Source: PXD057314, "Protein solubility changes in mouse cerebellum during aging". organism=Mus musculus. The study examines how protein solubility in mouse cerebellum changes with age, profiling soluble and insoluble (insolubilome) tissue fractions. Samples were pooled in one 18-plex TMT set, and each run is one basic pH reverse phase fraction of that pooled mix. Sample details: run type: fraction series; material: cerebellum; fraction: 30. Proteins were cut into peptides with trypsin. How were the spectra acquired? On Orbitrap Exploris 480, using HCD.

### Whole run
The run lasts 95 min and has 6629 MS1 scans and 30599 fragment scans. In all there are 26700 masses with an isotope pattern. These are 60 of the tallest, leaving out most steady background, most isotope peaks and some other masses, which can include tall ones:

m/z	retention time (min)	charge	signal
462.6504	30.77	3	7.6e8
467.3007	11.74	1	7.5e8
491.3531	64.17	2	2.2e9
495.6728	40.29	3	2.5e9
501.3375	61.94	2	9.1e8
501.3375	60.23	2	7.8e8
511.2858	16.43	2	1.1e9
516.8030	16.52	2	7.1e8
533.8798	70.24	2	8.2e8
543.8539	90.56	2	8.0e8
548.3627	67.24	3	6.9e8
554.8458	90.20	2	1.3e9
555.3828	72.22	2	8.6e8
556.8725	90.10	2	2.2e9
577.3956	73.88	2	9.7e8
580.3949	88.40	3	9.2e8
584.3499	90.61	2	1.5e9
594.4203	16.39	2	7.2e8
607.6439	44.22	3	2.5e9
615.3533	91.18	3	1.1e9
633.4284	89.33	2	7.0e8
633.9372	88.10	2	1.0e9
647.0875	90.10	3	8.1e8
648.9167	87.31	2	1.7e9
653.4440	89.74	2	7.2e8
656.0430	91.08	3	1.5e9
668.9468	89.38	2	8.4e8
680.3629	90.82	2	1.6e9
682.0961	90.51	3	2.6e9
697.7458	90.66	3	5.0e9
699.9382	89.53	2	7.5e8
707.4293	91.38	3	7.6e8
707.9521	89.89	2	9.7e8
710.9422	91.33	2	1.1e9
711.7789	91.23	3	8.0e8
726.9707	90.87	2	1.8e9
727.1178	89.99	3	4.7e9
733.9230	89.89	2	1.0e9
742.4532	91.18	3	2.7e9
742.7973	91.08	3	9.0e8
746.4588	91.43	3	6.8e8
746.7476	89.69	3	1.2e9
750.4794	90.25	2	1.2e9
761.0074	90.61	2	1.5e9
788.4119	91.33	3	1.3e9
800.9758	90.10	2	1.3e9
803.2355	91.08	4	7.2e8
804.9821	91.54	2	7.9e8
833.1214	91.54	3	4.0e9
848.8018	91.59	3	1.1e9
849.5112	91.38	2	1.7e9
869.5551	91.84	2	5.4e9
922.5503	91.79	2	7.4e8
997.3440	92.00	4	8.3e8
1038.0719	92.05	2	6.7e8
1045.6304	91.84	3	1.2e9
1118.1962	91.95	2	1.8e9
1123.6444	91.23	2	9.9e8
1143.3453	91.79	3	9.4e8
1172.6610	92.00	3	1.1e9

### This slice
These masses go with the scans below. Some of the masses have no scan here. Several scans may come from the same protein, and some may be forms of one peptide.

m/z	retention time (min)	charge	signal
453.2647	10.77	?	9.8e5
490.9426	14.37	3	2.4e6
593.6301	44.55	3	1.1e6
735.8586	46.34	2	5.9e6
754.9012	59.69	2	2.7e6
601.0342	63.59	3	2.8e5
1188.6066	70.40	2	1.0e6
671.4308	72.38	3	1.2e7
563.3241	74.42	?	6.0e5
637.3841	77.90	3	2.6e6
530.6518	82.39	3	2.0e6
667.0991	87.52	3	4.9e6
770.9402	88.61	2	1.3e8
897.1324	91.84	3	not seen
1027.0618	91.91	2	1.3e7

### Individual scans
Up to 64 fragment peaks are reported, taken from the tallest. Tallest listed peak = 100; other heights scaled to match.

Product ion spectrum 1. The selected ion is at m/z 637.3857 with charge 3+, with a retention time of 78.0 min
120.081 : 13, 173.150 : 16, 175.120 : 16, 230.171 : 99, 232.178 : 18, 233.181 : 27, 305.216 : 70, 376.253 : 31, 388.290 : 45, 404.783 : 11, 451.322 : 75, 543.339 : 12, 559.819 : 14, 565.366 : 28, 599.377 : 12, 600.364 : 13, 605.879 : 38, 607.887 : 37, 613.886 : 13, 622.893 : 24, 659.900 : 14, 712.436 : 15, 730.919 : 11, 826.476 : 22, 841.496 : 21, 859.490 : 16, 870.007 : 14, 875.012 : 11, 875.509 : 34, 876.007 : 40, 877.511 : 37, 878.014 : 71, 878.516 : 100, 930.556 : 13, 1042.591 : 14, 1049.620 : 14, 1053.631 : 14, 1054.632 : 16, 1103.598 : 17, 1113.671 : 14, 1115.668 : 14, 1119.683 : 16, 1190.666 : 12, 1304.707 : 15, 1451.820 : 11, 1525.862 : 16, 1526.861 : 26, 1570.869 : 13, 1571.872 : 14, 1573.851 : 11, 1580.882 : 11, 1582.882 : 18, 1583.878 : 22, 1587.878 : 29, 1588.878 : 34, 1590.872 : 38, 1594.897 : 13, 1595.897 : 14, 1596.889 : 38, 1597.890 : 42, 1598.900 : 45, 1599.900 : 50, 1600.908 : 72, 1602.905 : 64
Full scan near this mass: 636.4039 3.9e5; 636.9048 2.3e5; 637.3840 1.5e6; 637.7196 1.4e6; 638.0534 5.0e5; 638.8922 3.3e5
Peptide candidates: {"[TMTpro]-AK[TMTpro]FENFNK[TMTpro]": "90%"}
From: Neurofascin (Nfasc, A0A087WPX3)
Assignments:
120.081 : 13 imm. F, 173.150 : 16 unknown, 175.120 : 16 unknown, 230.171 : 99 unknown, 232.178 : 18 unknown, 233.181 : 27 unknown, 305.216 : 70 intact tag, 376.253 : 31 b1, 388.290 : 45 unknown, 404.783 : 11 b2^2+, 451.322 : 75 y1, 543.339 : 12 unknown, 559.819 : 14 unknown, 565.366 : 28 y2, 599.377 : 12 unknown, 600.364 : 13 unknown, 605.879 : 38 unknown, 607.887 : 37 unknown, 613.886 : 13 unknown, 622.893 : 24 unknown, 659.900 : 14 unknown, 712.436 : 15 y3, 730.919 : 11 unknown, 826.476 : 22 y4, 841.496 : 21 unknown, 859.490 : 16 unknown, 870.007 : 14 unknown, 875.012 : 11 unknown, 875.509 : 34 unknown, 876.007 : 40 unknown, 877.511 : 37 unknown, 878.014 : 71 unknown, 878.516 : 100 unknown, 930.556 : 13 unknown, 1042.591 : 14 unknown, 1049.620 : 14 unknown, 1053.631 : 14 unknown, 1054.632 : 16 unknown, 1103.598 : 17 unknown, 1113.671 : 14 unknown, 1115.668 : 14 unknown, 1119.683 : 16 unknown, 1190.666 : 12 unknown, 1304.707 : 15 unknown, 1451.820 : 11 unknown, 1525.862 : 16 unknown, 1526.861 : 26 unknown, 1570.869 : 13 unknown, 1571.872 : 14 unknown, 1573.851 : 11 unknown, 1580.882 : 11 unknown, 1582.882 : 18 unknown, 1583.878 : 22 unknown, 1587.878 : 29 unknown, 1588.878 : 34 unknown, 1590.872 : 38 unknown, 1594.897 : 13 unknown, 1595.897 : 14 unknown, 1596.889 : 38 unknown, 1597.890 : 42 unknown, 1598.900 : 45 unknown, 1599.900 : 50 unknown, 1600.908 : 72 unknown, 1602.905 : 64 unknown

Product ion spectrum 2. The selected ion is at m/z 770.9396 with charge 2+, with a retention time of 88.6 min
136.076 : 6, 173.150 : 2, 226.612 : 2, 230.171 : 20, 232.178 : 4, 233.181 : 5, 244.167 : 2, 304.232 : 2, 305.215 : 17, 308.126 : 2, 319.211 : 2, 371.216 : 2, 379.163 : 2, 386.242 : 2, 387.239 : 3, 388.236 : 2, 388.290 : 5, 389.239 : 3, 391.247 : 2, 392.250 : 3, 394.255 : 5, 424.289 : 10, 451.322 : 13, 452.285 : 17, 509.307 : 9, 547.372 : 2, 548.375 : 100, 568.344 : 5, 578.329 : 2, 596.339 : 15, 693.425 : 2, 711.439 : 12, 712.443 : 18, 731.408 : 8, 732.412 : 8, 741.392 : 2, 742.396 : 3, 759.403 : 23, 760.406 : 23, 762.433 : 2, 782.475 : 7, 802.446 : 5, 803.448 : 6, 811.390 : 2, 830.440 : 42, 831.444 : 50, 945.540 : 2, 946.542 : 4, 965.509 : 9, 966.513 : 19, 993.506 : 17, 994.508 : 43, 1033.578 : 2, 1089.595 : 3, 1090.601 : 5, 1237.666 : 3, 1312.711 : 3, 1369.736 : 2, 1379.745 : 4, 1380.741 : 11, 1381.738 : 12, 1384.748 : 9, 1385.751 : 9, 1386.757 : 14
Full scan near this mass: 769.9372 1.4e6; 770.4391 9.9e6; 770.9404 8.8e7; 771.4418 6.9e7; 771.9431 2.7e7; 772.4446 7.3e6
Peptide candidates: {"[TMTpro]-FGSYAYPK[TMTpro]": "99%"}
From: Gamma-aminobutyric acid receptor subunit alpha-6 (Gabra6, P16305) (or a close relative)
Assignments:
136.076 : 6 imm. Y, 173.150 : 2 unknown, 226.612 : 2 unknown, 230.171 : 20 unknown, 232.178 : 4 unknown, 233.181 : 5 unknown, 244.167 : 2 unknown, 304.232 : 2 unknown, 305.215 : 17 intact tag, 308.126 : 2 int. GSY, 319.211 : 2 unknown, 371.216 : 2 unknown, 379.163 : 2 int. GSYA, 386.242 : 2 unknown, 387.239 : 3 unknown, 388.236 : 2 unknown, 388.290 : 5 unknown, 389.239 : 3 unknown, 391.247 : 2 unknown, 392.250 : 3 unknown, 394.255 : 5 unknown, 424.289 : 10 a1, 451.322 : 13 y1, 452.285 : 17 b1, 509.307 : 9 b2, 547.372 : 2 unknown, 548.375 : 100 y2, 568.344 : 5 a3, 578.329 : 2 b3-18, 596.339 : 15 b3, 693.425 : 2 y3-18, 711.439 : 12 y3, 712.443 : 18 unknown, 731.408 : 8 a4, 732.412 : 8 unknown, 741.392 : 2 b4-18, 742.396 : 3 unknown, 759.403 : 23 b4, 760.406 : 23 unknown, 762.433 : 2 parent-17^2+, 782.475 : 7 y4, 802.446 : 5 a5, 803.448 : 6 unknown, 811.390 : 2 unknown, 830.440 : 42 b5, 831.444 : 50 unknown, 945.540 : 2 y5, 946.542 : 4 unknown, 965.509 : 9 a6, 966.513 : 19 unknown, 993.506 : 17 b6, 994.508 : 43 unknown, 1033.578 : 2 unknown, 1089.595 : 3 y7, 1090.601 : 5 unknown, 1237.666 : 3 unknown, 1312.711 : 3 unknown, 1369.736 : 2 unknown, 1379.745 : 4 unknown, 1380.741 : 11 unknown, 1381.738 : 12 unknown, 1384.748 : 9 unknown, 1385.751 : 9 unknown, 1386.757 : 14 unknown

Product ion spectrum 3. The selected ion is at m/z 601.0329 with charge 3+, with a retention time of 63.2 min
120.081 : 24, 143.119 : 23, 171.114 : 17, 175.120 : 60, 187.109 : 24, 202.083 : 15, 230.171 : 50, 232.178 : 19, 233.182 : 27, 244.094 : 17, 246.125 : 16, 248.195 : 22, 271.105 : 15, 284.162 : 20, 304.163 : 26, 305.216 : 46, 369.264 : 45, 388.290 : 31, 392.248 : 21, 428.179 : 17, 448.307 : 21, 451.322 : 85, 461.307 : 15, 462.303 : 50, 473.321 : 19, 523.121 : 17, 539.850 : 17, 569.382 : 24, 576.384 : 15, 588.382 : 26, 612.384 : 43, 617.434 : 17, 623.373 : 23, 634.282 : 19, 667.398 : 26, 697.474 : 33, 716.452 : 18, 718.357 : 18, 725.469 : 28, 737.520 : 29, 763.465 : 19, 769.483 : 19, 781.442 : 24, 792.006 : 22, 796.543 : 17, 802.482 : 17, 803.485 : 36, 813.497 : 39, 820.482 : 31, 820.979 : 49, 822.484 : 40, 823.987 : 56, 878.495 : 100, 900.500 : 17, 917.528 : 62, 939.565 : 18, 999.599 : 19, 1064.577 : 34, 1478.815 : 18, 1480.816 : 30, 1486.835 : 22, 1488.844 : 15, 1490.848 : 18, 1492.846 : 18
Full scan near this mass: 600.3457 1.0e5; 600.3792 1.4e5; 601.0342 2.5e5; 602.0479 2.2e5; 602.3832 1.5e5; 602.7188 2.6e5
Peptide candidates: {"[TMTpro]-K[TMTpro]WPGTGDK[TMTpro]": "98%"}
From: Zinc finger CCCH domain-containing protein 8 (Zc3h8, Q9JJ48)
Assignments:
120.081 : 24 unknown, 143.119 : 23 unknown, 171.114 : 17 unknown, 175.120 : 60 unknown, 187.109 : 24 unknown, 202.083 : 15 unknown, 230.171 : 50 unknown, 232.178 : 19 unknown, 233.182 : 27 unknown, 244.094 : 17 unknown, 246.125 : 16 unknown, 248.195 : 22 unknown, 271.105 : 15 unknown, 284.162 : 20 unknown, 304.163 : 26 unknown, 305.216 : 46 intact tag, 369.264 : 45 b1^2+, 388.290 : 31 unknown, 392.248 : 21 unknown, 428.179 : 17 int. PGTGD, 448.307 : 21 unknown, 451.322 : 85 y1, 461.307 : 15 unknown, 462.303 : 50 b2^2+, 473.321 : 19 unknown, 523.121 : 17 unknown, 539.850 : 17 unknown, 569.382 : 24 unknown, 576.384 : 15 unknown, 588.382 : 26 unknown, 612.384 : 43 unknown, 617.434 : 17 unknown, 623.373 : 23 y3, 634.282 : 19 unknown, 667.398 : 26 unknown, 697.474 : 33 unknown, 716.452 : 18 unknown, 718.357 : 18 unknown, 725.469 : 28 unknown, 737.520 : 29 b1, 763.465 : 19 unknown, 769.483 : 19 unknown, 781.442 : 24 y5, 792.006 : 22 unknown, 796.543 : 17 unknown, 802.482 : 17 unknown, 803.485 : 36 unknown, 813.497 : 39 unknown, 820.482 : 31 unknown, 820.979 : 49 unknown, 822.484 : 40 unknown, 823.987 : 56 unknown, 878.495 : 100 y6, 900.500 : 17 unknown, 917.528 : 62 unknown, 939.565 : 18 unknown, 999.599 : 19 unknown, 1064.577 : 34 y7, 1478.815 : 18 unknown, 1480.816 : 30 unknown, 1486.835 : 22 unknown, 1488.844 : 15 unknown, 1490.848 : 18 unknown, 1492.846 : 18 unknown

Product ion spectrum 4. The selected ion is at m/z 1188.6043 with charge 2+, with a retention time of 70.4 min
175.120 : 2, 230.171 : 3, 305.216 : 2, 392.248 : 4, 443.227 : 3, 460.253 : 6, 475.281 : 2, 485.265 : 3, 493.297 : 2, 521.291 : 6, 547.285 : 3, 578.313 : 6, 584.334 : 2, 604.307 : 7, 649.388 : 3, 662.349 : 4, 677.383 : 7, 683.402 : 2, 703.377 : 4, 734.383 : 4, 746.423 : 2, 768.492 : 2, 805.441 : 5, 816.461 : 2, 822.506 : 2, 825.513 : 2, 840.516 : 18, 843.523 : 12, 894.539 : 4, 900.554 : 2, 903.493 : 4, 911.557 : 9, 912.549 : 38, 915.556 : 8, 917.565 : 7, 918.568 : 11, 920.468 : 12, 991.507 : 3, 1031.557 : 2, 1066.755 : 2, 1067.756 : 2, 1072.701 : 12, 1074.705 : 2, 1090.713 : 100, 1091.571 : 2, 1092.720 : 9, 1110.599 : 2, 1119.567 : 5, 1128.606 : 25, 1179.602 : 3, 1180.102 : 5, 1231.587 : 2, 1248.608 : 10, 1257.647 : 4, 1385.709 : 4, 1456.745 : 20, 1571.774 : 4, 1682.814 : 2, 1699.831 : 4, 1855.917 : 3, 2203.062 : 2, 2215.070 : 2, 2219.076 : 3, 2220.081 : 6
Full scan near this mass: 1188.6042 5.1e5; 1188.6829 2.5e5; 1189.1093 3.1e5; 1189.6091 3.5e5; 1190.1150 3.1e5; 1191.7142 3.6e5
Peptide candidates: {"[TMTpro]-SEGVQDAQEPQSLVGSPSTR": "99%"}
From: Rho guanine nucleotide exchange factor 12 (Arhgef12, F8VQN6)
Assignments:
175.120 : 2 y1, 230.171 : 3 unknown, 305.216 : 2 intact tag, 392.248 : 4 b1, 443.227 : 3 y4-17, 460.253 : 6 y4, 475.281 : 2 unknown, 485.265 : 3 unknown, 493.297 : 2 a2, 521.291 : 6 b2, 547.285 : 3 y5, 578.313 : 6 b3, 584.334 : 2 unknown, 604.307 : 7 y6, 649.388 : 3 a4, 662.349 : 4 unknown, 677.383 : 7 b4, 683.402 : 2 unknown, 703.377 : 4 y7, 734.383 : 4 unknown, 746.423 : 2 unknown, 768.492 : 2 unknown, 805.441 : 5 b5, 816.461 : 2 y8, 822.506 : 2 unknown, 825.513 : 2 unknown, 840.516 : 18 unknown, 843.523 : 12 unknown, 894.539 : 4 unknown, 900.554 : 2 unknown, 903.493 : 4 y9, 911.557 : 9 unknown, 912.549 : 38 unknown, 915.556 : 8 unknown, 917.565 : 7 unknown, 918.568 : 11 unknown, 920.468 : 12 b6, 991.507 : 3 b7, 1031.557 : 2 y10, 1066.755 : 2 unknown, 1067.756 : 2 unknown, 1072.701 : 12 unknown, 1074.705 : 2 unknown, 1090.713 : 100 unknown, 1091.571 : 2 a8, 1092.720 : 9 unknown, 1110.599 : 2 y11-18, 1119.567 : 5 b8, 1128.606 : 25 y11, 1179.602 : 3 parent-18^2+, 1180.102 : 5 parent-17^2+, 1231.587 : 2 b9-17, 1248.608 : 10 b9, 1257.647 : 4 y12, 1385.709 : 4 y13, 1456.745 : 20 y14, 1571.774 : 4 y15, 1682.814 : 2 y16-17, 1699.831 : 4 y16, 1855.917 : 3 y18, 2203.062 : 2 unknown, 2215.070 : 2 unknown, 2219.076 : 3 unknown, 2220.081 : 6 unknown

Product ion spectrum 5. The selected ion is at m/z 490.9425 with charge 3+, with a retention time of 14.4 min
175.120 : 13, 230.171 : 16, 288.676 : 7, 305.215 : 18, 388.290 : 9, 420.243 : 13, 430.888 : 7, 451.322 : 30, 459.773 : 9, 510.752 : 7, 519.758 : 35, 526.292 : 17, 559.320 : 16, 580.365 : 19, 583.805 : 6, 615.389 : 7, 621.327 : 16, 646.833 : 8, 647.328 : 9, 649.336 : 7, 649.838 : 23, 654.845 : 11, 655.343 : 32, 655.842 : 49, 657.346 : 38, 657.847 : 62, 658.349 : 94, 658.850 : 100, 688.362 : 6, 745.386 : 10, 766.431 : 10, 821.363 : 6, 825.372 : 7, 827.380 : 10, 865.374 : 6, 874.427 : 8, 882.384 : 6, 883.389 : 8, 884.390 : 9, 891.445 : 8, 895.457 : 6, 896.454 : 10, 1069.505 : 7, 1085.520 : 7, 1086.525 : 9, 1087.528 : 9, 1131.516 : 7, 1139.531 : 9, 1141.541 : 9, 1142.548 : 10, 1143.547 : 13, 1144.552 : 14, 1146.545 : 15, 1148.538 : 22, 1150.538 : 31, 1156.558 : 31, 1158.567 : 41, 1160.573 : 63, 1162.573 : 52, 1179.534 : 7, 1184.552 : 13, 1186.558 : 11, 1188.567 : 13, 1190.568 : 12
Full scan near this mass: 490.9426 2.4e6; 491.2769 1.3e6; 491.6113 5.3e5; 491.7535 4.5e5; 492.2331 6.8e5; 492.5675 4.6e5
Peptide candidates: {"[TMTpro]-DREGEEK[TMTpro]": "90%"}
From: Rho guanine nucleotide exchange factor 12 (Arhgef12, F8VQN6)
Assignments:
175.120 : 13 unknown, 230.171 : 16 unknown, 288.676 : 7 b2^2+, 305.215 : 18 intact tag, 388.290 : 9 unknown, 420.243 : 13 b1, 430.888 : 7 unknown, 451.322 : 30 y1, 459.773 : 9 unknown, 510.752 : 7 b6^2+, 519.758 : 35 unknown, 526.292 : 17 y6^2+, 559.320 : 16 b2-17, 580.365 : 19 y2, 583.805 : 6 unknown, 615.389 : 7 unknown, 621.327 : 16 unknown, 646.833 : 8 unknown, 647.328 : 9 unknown, 649.336 : 7 unknown, 649.838 : 23 unknown, 654.845 : 11 unknown, 655.343 : 32 unknown, 655.842 : 49 unknown, 657.346 : 38 unknown, 657.847 : 62 unknown, 658.349 : 94 unknown, 658.850 : 100 unknown, 688.362 : 6 b3-17, 745.386 : 10 b4-17, 766.431 : 10 y4, 821.363 : 6 unknown, 825.372 : 7 unknown, 827.380 : 10 unknown, 865.374 : 6 unknown, 874.427 : 8 b5-17, 882.384 : 6 unknown, 883.389 : 8 unknown, 884.390 : 9 unknown, 891.445 : 8 b5, 895.457 : 6 unknown, 896.454 : 10 unknown, 1069.505 : 7 unknown, 1085.520 : 7 unknown, 1086.525 : 9 unknown, 1087.528 : 9 unknown, 1131.516 : 7 unknown, 1139.531 : 9 unknown, 1141.541 : 9 unknown, 1142.548 : 10 unknown, 1143.547 : 13 unknown, 1144.552 : 14 unknown, 1146.545 : 15 unknown, 1148.538 : 22 unknown, 1150.538 : 31 unknown, 1156.558 : 31 unknown, 1158.567 : 41 unknown, 1160.573 : 63 unknown, 1162.573 : 52 unknown, 1179.534 : 7 unknown, 1184.552 : 13 unknown, 1186.558 : 11 unknown, 1188.567 : 13 unknown, 1190.568 : 12 unknown

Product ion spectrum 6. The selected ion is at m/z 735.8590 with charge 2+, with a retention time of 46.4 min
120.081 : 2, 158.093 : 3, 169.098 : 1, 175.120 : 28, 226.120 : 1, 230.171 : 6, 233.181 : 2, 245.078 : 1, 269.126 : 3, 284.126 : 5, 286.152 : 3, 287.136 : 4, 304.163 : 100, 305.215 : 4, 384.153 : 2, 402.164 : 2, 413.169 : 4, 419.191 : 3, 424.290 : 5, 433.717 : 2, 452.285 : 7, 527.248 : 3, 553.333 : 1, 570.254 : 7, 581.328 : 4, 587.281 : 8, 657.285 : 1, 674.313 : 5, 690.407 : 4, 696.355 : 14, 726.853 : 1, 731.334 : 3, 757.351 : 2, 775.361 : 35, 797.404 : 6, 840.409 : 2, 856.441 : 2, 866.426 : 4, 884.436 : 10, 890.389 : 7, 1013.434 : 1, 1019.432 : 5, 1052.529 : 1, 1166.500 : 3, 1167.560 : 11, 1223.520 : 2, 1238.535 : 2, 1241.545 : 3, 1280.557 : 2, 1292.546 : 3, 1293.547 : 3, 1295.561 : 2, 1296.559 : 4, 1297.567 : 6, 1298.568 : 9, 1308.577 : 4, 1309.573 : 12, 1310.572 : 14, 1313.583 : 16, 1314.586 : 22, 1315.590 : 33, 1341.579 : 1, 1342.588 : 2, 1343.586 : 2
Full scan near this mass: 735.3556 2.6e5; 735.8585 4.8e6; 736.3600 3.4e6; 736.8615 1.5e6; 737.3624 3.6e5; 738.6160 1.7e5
Peptide candidates: {"[TMTpro]-FEDTSPADER": "99%"}
From: Heat shock protein 75 kDa, mitochondrial (Trap1, Q9CQN1)
Assignments:
120.081 : 2 imm. F, 158.093 : 3 y1-17, 169.098 : 1 int. PA, 175.120 : 28 y1, 226.120 : 1 unknown, 230.171 : 6 unknown, 233.181 : 2 unknown, 245.078 : 1 int. ED, 269.126 : 3 unknown, 284.126 : 5 int. PAD, 286.152 : 3 y2-18, 287.136 : 4 y2-17, 304.163 : 100 y2, 305.215 : 4 intact tag, 384.153 : 2 unknown, 402.164 : 2 y3-17, 413.169 : 4 int. PADE, 419.191 : 3 y3, 424.290 : 5 a1, 433.717 : 2 unknown, 452.285 : 7 b1, 527.248 : 3 unknown, 553.333 : 1 a2, 570.254 : 7 y5-17, 581.328 : 4 b2, 587.281 : 8 y5, 657.285 : 1 y6-17, 674.313 : 5 y6, 690.407 : 4 unknown, 696.355 : 14 b3, 726.853 : 1 parent-18^2+, 731.334 : 3 unknown, 757.351 : 2 y7-18, 775.361 : 35 y7, 797.404 : 6 b4, 840.409 : 2 unknown, 856.441 : 2 a5, 866.426 : 4 b5-18, 884.436 : 10 b5, 890.389 : 7 y8, 1013.434 : 1 unknown, 1019.432 : 5 y9, 1052.529 : 1 b7, 1166.500 : 3 unknown, 1167.560 : 11 b8, 1223.520 : 2 unknown, 1238.535 : 2 unknown, 1241.545 : 3 unknown, 1280.557 : 2 unknown, 1292.546 : 3 unknown, 1293.547 : 3 unknown, 1295.561 : 2 unknown, 1296.559 : 4 unknown, 1297.567 : 6 unknown, 1298.568 : 9 unknown, 1308.577 : 4 unknown, 1309.573 : 12 unknown, 1310.572 : 14 unknown, 1313.583 : 16 unknown, 1314.586 : 22 unknown, 1315.590 : 33 unknown, 1341.579 : 1 unknown, 1342.588 : 2 unknown, 1343.586 : 2 unknown

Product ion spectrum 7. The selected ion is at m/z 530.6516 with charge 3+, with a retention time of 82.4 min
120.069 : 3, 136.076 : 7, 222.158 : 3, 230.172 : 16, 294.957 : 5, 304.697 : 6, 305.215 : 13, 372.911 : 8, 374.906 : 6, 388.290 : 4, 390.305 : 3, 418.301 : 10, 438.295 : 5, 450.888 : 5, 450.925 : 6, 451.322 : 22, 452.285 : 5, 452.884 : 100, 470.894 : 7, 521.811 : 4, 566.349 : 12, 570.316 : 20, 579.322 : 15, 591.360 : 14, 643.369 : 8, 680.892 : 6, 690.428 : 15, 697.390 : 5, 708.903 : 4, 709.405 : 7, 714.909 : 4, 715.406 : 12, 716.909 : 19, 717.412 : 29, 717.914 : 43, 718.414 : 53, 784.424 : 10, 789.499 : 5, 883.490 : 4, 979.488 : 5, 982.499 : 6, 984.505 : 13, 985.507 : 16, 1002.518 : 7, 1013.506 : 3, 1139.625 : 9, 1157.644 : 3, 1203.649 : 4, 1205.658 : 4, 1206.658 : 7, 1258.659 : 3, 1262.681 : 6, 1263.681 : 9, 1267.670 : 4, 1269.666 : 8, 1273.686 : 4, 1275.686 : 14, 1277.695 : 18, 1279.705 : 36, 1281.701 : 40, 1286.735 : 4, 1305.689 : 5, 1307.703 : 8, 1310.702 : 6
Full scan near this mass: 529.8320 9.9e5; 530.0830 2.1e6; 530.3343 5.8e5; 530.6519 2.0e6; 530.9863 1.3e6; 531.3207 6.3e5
Peptide candidates: {"[TMTpro]-FRVVSMDK[TMTpro]": "99%"}
From: Murinoglobulin-1 (Mug1, P28665) (or a close relative)
Assignments:
120.069 : 3 unknown, 136.076 : 7 unknown, 222.158 : 3 unknown, 230.172 : 16 unknown, 294.957 : 5 unknown, 304.697 : 6 b2^2+, 305.215 : 13 intact tag, 372.911 : 8 unknown, 374.906 : 6 unknown, 388.290 : 4 unknown, 390.305 : 3 unknown, 418.301 : 10 unknown, 438.295 : 5 unknown, 450.888 : 5 unknown, 450.925 : 6 unknown, 451.322 : 22 y1, 452.285 : 5 b1, 452.884 : 100 unknown, 470.894 : 7 unknown, 521.811 : 4 unknown, 566.349 : 12 y2, 570.316 : 20 b7^2+, 579.322 : 15 unknown, 591.360 : 14 b2-17, 643.369 : 8 unknown, 680.892 : 6 unknown, 690.428 : 15 b3-17, 697.390 : 5 y3, 708.903 : 4 unknown, 709.405 : 7 unknown, 714.909 : 4 unknown, 715.406 : 12 unknown, 716.909 : 19 unknown, 717.412 : 29 unknown, 717.914 : 43 unknown, 718.414 : 53 unknown, 784.424 : 10 y4, 789.499 : 5 b4-17, 883.490 : 4 y5, 979.488 : 5 unknown, 982.499 : 6 unknown, 984.505 : 13 unknown, 985.507 : 16 unknown, 1002.518 : 7 unknown, 1013.506 : 3 unknown, 1139.625 : 9 b7, 1157.644 : 3 unknown, 1203.649 : 4 unknown, 1205.658 : 4 unknown, 1206.658 : 7 unknown, 1258.659 : 3 unknown, 1262.681 : 6 unknown, 1263.681 : 9 unknown, 1267.670 : 4 unknown, 1269.666 : 8 unknown, 1273.686 : 4 unknown, 1275.686 : 14 unknown, 1277.695 : 18 unknown, 1279.705 : 36 unknown, 1281.701 : 40 unknown, 1286.735 : 4 unknown, 1305.689 : 5 unknown, 1307.703 : 8 unknown, 1310.702 : 6 unknown

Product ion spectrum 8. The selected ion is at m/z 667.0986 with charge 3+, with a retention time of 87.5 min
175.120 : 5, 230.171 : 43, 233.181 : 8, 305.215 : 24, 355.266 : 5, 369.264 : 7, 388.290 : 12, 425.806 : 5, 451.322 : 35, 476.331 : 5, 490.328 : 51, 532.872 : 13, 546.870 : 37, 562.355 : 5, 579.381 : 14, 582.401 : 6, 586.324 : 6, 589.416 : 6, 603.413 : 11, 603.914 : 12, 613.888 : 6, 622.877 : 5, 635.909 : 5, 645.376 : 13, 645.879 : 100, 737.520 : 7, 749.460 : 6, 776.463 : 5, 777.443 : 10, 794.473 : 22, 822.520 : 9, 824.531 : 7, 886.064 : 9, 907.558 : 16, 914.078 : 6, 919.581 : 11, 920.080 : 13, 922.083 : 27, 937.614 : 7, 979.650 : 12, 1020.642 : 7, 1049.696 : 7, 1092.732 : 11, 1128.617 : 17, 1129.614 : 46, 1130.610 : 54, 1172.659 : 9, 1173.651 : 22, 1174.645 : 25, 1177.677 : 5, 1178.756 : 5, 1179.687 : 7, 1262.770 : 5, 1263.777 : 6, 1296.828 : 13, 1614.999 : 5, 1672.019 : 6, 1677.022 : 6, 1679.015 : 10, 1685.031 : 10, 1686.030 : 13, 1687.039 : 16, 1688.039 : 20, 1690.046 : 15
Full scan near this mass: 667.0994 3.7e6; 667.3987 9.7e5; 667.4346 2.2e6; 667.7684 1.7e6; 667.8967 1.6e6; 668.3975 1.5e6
Peptide candidates: {"[TMTpro]-K[TMTpro]LEIIQSQK[TMTpro]": "99%"}
From: Tyrosine-protein phosphatase non-receptor type 6 (Ptpn6, P29351)
Assignments:
175.120 : 5 unknown, 230.171 : 43 unknown, 233.181 : 8 unknown, 305.215 : 24 intact tag, 355.266 : 5 unknown, 369.264 : 7 b1^2+, 388.290 : 12 unknown, 425.806 : 5 b2^2+, 451.322 : 35 y1, 476.331 : 5 unknown, 490.328 : 51 b3^2+, 532.872 : 13 unknown, 546.870 : 37 b4^2+, 562.355 : 5 y2-17, 579.381 : 14 y2, 582.401 : 6 unknown, 586.324 : 6 unknown, 589.416 : 6 unknown, 603.413 : 11 b5^2+, 603.914 : 12 b5^2+ 13C, 613.888 : 6 unknown, 622.877 : 5 y8-18^2+, 635.909 : 5 unknown, 645.376 : 13 unknown, 645.879 : 100 unknown, 737.520 : 7 b1, 749.460 : 6 unknown, 776.463 : 5 y4-18, 777.443 : 10 y4-17, 794.473 : 22 y4, 822.520 : 9 unknown, 824.531 : 7 unknown, 886.064 : 9 unknown, 907.558 : 16 y5, 914.078 : 6 unknown, 919.581 : 11 unknown, 920.080 : 13 unknown, 922.083 : 27 unknown, 937.614 : 7 unknown, 979.650 : 12 b3, 1020.642 : 7 y6, 1049.696 : 7 unknown, 1092.732 : 11 b4, 1128.617 : 17 unknown, 1129.614 : 46 unknown, 1130.610 : 54 unknown, 1172.659 : 9 unknown, 1173.651 : 22 unknown, 1174.645 : 25 unknown, 1177.677 : 5 unknown, 1178.756 : 5 unknown, 1179.687 : 7 unknown, 1262.770 : 5 y8, 1263.777 : 6 y8 13C, 1296.828 : 13 unknown, 1614.999 : 5 unknown, 1672.019 : 6 unknown, 1677.022 : 6 unknown, 1679.015 : 10 unknown, 1685.031 : 10 unknown, 1686.030 : 13 unknown, 1687.039 : 16 unknown, 1688.039 : 20 unknown, 1690.046 : 15 unknown

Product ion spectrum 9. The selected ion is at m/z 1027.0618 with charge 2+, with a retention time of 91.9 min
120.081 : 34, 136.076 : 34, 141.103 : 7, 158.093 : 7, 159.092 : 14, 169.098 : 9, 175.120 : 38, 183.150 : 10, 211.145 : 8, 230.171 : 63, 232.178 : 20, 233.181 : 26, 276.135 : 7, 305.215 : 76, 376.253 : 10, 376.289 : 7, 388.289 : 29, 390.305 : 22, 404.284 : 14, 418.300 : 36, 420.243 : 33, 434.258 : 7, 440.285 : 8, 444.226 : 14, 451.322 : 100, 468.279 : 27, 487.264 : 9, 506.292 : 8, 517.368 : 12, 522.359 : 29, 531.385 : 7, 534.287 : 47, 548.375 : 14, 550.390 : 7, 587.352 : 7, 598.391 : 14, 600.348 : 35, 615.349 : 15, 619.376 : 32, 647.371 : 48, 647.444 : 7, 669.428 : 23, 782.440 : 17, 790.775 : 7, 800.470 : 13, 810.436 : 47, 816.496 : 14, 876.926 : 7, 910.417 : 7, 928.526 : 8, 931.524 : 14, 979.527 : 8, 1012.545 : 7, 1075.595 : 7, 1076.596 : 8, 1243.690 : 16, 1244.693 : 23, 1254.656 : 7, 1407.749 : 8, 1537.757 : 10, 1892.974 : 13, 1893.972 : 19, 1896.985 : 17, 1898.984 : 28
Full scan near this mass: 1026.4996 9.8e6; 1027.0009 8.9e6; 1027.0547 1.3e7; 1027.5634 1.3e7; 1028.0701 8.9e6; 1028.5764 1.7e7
Peptide candidates: {"[TMTpro]-DNIYPAFQMFAK[TMTpro]": "99%"}
From: Solute carrier family 12 member 2 (Slc12a2, P55012)
Assignments:
120.081 : 34 imm. F, 136.076 : 34 imm. Y, 141.103 : 7 unknown, 158.093 : 7 unknown, 159.092 : 14 unknown, 169.098 : 9 unknown, 175.120 : 38 unknown, 183.150 : 10 unknown, 211.145 : 8 unknown, 230.171 : 63 unknown, 232.178 : 20 unknown, 233.181 : 26 unknown, 276.135 : 7 unknown, 305.215 : 76 intact tag, 376.253 : 10 unknown, 376.289 : 7 unknown, 388.289 : 29 unknown, 390.305 : 22 unknown, 404.284 : 14 unknown, 418.300 : 36 unknown, 420.243 : 33 b1, 434.258 : 7 unknown, 440.285 : 8 unknown, 444.226 : 14 int. PAFQ, 451.322 : 100 y1, 468.279 : 27 unknown, 487.264 : 9 unknown, 506.292 : 8 a2, 517.368 : 12 unknown, 522.359 : 29 y2, 531.385 : 7 unknown, 534.287 : 47 b2, 548.375 : 14 unknown, 550.390 : 7 unknown, 587.352 : 7 unknown, 598.391 : 14 unknown, 600.348 : 35 unknown, 615.349 : 15 unknown, 619.376 : 32 a3, 647.371 : 48 b3, 647.444 : 7 unknown, 669.428 : 23 y3, 782.440 : 17 a4, 790.775 : 7 unknown, 800.470 : 13 y4, 810.436 : 47 b4, 816.496 : 14 unknown, 876.926 : 7 unknown, 910.417 : 7 unknown, 928.526 : 8 y5, 931.524 : 14 unknown, 979.527 : 8 unknown, 1012.545 : 7 unknown, 1075.595 : 7 y6, 1076.596 : 8 y6 13C, 1243.690 : 16 y8, 1244.693 : 23 y8 13C, 1254.656 : 7 unknown, 1407.749 : 8 unknown, 1537.757 : 10 unknown, 1892.974 : 13 unknown, 1893.972 : 19 unknown, 1896.985 : 17 unknown, 1898.984 : 28 unknown

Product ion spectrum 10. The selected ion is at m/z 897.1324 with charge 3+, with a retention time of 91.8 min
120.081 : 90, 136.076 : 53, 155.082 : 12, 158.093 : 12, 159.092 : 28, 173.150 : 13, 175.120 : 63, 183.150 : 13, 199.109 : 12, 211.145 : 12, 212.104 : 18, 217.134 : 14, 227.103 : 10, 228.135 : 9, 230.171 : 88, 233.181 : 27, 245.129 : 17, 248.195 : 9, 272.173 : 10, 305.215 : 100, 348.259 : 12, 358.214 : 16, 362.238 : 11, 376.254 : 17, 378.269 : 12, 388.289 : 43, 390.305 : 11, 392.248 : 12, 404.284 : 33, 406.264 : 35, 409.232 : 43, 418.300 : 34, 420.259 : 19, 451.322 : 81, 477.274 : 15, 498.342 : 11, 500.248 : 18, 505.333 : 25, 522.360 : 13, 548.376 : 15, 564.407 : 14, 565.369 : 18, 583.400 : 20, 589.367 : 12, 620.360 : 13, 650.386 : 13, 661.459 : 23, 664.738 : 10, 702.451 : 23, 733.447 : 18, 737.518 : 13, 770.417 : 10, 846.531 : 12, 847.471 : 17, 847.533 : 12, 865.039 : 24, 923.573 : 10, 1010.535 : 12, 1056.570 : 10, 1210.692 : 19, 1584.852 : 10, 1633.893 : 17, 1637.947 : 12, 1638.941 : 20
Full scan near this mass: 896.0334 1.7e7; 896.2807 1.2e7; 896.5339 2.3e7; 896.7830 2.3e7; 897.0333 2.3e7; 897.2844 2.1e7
Peptide candidates: {"[TMTpro]-SLPMNYYTVFYHVQEQLPR": "90%"}
From: 2-hydroxyacyl-CoA lyase 1 (Hacl1, Q9QXE0)
Assignments:
120.081 : 90 imm. F, 136.076 : 53 imm. Y, 155.082 : 12 unknown, 158.093 : 12 y1-17, 159.092 : 28 unknown, 173.150 : 13 unknown, 175.120 : 63 y1, 183.150 : 13 unknown, 199.109 : 12 unknown, 211.145 : 12 unknown, 212.104 : 18 unknown, 217.134 : 14 unknown, 227.103 : 10 unknown, 228.135 : 9 unknown, 230.171 : 88 unknown, 233.181 : 27 unknown, 245.129 : 17 unknown, 248.195 : 9 unknown, 272.173 : 10 y2, 305.215 : 100 intact tag, 348.259 : 12 unknown, 358.214 : 16 unknown, 362.238 : 11 unknown, 376.254 : 17 unknown, 378.269 : 12 unknown, 388.289 : 43 unknown, 390.305 : 11 unknown, 392.248 : 12 b1, 404.284 : 33 unknown, 406.264 : 35 unknown, 409.232 : 43 unknown, 418.300 : 34 unknown, 420.259 : 19 unknown, 451.322 : 81 unknown, 477.274 : 15 unknown, 498.342 : 11 unknown, 500.248 : 18 unknown, 505.333 : 25 b2, 522.360 : 13 unknown, 548.376 : 15 unknown, 564.407 : 14 unknown, 565.369 : 18 unknown, 583.400 : 20 unknown, 589.367 : 12 unknown, 620.360 : 13 unknown, 650.386 : 13 unknown, 661.459 : 23 unknown, 664.738 : 10 unknown, 702.451 : 23 unknown, 733.447 : 18 unknown, 737.518 : 13 unknown, 770.417 : 10 y6, 846.531 : 12 unknown, 847.471 : 17 b5, 847.533 : 12 unknown, 865.039 : 24 unknown, 923.573 : 10 unknown, 1010.535 : 12 b6, 1056.570 : 10 unknown, 1210.692 : 19 unknown, 1584.852 : 10 unknown, 1633.893 : 17 unknown, 1637.947 : 12 unknown, 1638.941 : 20 unknown

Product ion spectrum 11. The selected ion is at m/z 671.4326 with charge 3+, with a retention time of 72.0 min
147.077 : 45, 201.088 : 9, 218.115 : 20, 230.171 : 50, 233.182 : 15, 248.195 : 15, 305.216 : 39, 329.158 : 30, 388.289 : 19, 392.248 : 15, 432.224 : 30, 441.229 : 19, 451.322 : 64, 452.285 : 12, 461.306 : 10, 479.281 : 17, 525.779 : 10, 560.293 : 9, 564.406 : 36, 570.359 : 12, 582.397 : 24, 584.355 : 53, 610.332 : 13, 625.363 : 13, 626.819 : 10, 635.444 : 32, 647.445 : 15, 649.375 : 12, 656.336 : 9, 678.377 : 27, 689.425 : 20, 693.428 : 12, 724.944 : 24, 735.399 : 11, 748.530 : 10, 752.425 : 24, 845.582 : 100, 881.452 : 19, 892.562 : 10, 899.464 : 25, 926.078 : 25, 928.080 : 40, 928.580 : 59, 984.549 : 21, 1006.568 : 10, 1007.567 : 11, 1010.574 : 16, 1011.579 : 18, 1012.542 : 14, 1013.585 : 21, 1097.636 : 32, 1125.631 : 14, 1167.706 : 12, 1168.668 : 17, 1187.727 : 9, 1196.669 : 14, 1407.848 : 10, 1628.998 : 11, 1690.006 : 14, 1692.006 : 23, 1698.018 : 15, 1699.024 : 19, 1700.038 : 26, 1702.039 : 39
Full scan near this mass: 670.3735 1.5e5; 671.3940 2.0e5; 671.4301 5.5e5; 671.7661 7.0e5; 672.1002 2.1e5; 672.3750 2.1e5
Peptide candidates: {"[TMTpro]-SSAQGK[TMTpro]PLALK[TMTpro]": "99%"}
From: Ran GTPase-activating protein 1 (Rangap1, P46061)
Assignments:
147.077 : 45 unknown, 201.088 : 9 unknown, 218.115 : 20 unknown, 230.171 : 50 unknown, 233.182 : 15 unknown, 248.195 : 15 unknown, 305.216 : 39 intact tag, 329.158 : 30 unknown, 388.289 : 19 unknown, 392.248 : 15 b1, 432.224 : 30 unknown, 441.229 : 19 unknown, 451.322 : 64 y1, 452.285 : 12 unknown, 461.306 : 10 unknown, 479.281 : 17 b2, 525.779 : 10 unknown, 560.293 : 9 unknown, 564.406 : 36 y2, 570.359 : 12 unknown, 582.397 : 24 unknown, 584.355 : 53 b6^2+, 610.332 : 13 unknown, 625.363 : 13 unknown, 626.819 : 10 unknown, 635.444 : 32 y3, 647.445 : 15 unknown, 649.375 : 12 unknown, 656.336 : 9 unknown, 678.377 : 27 b4, 689.425 : 20 b8^2+, 693.428 : 12 unknown, 724.944 : 24 b9^2+, 735.399 : 11 b5, 748.530 : 10 y4, 752.425 : 24 unknown, 845.582 : 100 y5, 881.452 : 19 unknown, 892.562 : 10 unknown, 899.464 : 25 unknown, 926.078 : 25 unknown, 928.080 : 40 unknown, 928.580 : 59 unknown, 984.549 : 21 unknown, 1006.568 : 10 unknown, 1007.567 : 11 unknown, 1010.574 : 16 unknown, 1011.579 : 18 unknown, 1012.542 : 14 unknown, 1013.585 : 21 unknown, 1097.636 : 32 unknown, 1125.631 : 14 unknown, 1167.706 : 12 b6, 1168.668 : 17 unknown, 1187.727 : 9 unknown, 1196.669 : 14 unknown, 1407.848 : 10 unknown, 1628.998 : 11 unknown, 1690.006 : 14 unknown, 1692.006 : 23 unknown, 1698.018 : 15 unknown, 1699.024 : 19 unknown, 1700.038 : 26 unknown, 1702.039 : 39 unknown

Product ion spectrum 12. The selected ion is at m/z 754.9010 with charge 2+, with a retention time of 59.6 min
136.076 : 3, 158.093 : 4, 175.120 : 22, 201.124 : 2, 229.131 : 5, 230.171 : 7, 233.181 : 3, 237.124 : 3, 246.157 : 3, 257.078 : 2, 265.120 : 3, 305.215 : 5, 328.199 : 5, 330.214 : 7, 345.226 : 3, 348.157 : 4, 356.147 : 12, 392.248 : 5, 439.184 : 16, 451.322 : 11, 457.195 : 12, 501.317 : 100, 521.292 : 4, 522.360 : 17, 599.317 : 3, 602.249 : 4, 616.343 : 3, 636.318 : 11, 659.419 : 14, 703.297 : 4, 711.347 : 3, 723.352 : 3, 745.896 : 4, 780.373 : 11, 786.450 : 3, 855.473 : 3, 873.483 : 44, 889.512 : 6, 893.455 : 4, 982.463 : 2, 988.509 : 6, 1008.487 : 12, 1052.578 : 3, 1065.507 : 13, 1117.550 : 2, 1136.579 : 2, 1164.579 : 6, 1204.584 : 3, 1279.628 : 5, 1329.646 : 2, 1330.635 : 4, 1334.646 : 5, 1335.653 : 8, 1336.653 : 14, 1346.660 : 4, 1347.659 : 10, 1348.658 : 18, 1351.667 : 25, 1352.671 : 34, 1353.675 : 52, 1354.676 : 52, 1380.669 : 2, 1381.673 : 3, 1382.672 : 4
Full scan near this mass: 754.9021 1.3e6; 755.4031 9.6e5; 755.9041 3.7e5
Peptide candidates: {"[TMTpro]-SEDSGLDGVVAR": "99%"}
From: Ubiquitin carboxyl-terminal hydrolase 19 (Usp19, Q3UJD6)
Assignments:
136.076 : 3 unknown, 158.093 : 4 y1-17, 175.120 : 22 y1, 201.124 : 2 unknown, 229.131 : 5 y2-17, 230.171 : 7 unknown, 233.181 : 3 unknown, 237.124 : 3 unknown, 246.157 : 3 y2, 257.078 : 2 unknown, 265.120 : 3 unknown, 305.215 : 5 intact tag, 328.199 : 5 y3-17, 330.214 : 7 unknown, 345.226 : 3 y3, 348.157 : 4 unknown, 356.147 : 12 unknown, 392.248 : 5 b1, 439.184 : 16 unknown, 451.322 : 11 unknown, 457.195 : 12 unknown, 501.317 : 100 y5, 521.292 : 4 b2, 522.360 : 17 unknown, 599.317 : 3 y6-17, 602.249 : 4 unknown, 616.343 : 3 y6, 636.318 : 11 b3, 659.419 : 14 unknown, 703.297 : 4 unknown, 711.347 : 3 unknown, 723.352 : 3 b4, 745.896 : 4 parent-18^2+, 780.373 : 11 b5, 786.450 : 3 y8, 855.473 : 3 y9-18, 873.483 : 44 y9, 889.512 : 6 unknown, 893.455 : 4 b6, 982.463 : 2 unknown, 988.509 : 6 y10, 1008.487 : 12 b7, 1052.578 : 3 unknown, 1065.507 : 13 b8, 1117.550 : 2 y11, 1136.579 : 2 a9, 1164.579 : 6 b9, 1204.584 : 3 unknown, 1279.628 : 5 unknown, 1329.646 : 2 unknown, 1330.635 : 4 unknown, 1334.646 : 5 unknown, 1335.653 : 8 unknown, 1336.653 : 14 unknown, 1346.660 : 4 unknown, 1347.659 : 10 unknown, 1348.658 : 18 unknown, 1351.667 : 25 unknown, 1352.671 : 34 unknown, 1353.675 : 52 unknown, 1354.676 : 52 unknown, 1380.669 : 2 unknown, 1381.673 : 3 unknown, 1382.672 : 4 unknown

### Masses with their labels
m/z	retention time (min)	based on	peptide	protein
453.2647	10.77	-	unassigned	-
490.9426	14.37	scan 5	[TMTpro]-DREGEEK[TMTpro]	Arhgef12
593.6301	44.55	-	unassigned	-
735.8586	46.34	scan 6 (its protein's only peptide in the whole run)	[TMTpro]-FEDTSPADER	Trap1 (rests on one peptide)
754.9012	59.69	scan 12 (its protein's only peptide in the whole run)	[TMTpro]-SEDSGLDGVVAR	Usp19 (rests on one peptide)
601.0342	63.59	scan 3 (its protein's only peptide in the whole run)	[TMTpro]-K[TMTpro]WPGTGDK[TMTpro]	Zc3h8 (rests on one peptide)
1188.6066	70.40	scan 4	[TMTpro]-SEGVQDAQEPQSLVGSPSTR	Arhgef12
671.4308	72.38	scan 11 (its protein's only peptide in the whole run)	[TMTpro]-SSAQGK[TMTpro]PLALK[TMTpro]	Rangap1 (rests on one peptide)
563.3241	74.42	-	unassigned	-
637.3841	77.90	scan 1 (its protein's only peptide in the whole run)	[TMTpro]-AK[TMTpro]FENFNK[TMTpro]	Nfasc (rests on one peptide)
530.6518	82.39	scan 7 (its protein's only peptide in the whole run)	[TMTpro]-FRVVSMDK[TMTpro]	Mug1 (or a close relative) (rests on one peptide)
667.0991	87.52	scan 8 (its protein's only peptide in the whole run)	[TMTpro]-K[TMTpro]LEIIQSQK[TMTpro]	Ptpn6 (rests on one peptide)
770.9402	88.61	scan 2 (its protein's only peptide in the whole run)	[TMTpro]-FGSYAYPK[TMTpro]	Gabra6 (or a close relative) (rests on one peptide)
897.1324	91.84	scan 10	[TMTpro]-SLPMNYYTVFYHVQEQLPR	Hacl1
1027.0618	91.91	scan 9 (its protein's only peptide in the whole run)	[TMTpro]-DNIYPAFQMFAK[TMTpro]	Slc12a2 (rests on one peptide)

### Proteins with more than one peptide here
- Scans 4 and 5: 2 peptides of Rho guanine nucleotide exchange factor 12 (Arhgef12, F8VQN6). These scans cover residues 327-346 and 586-592 of its 1544 residues.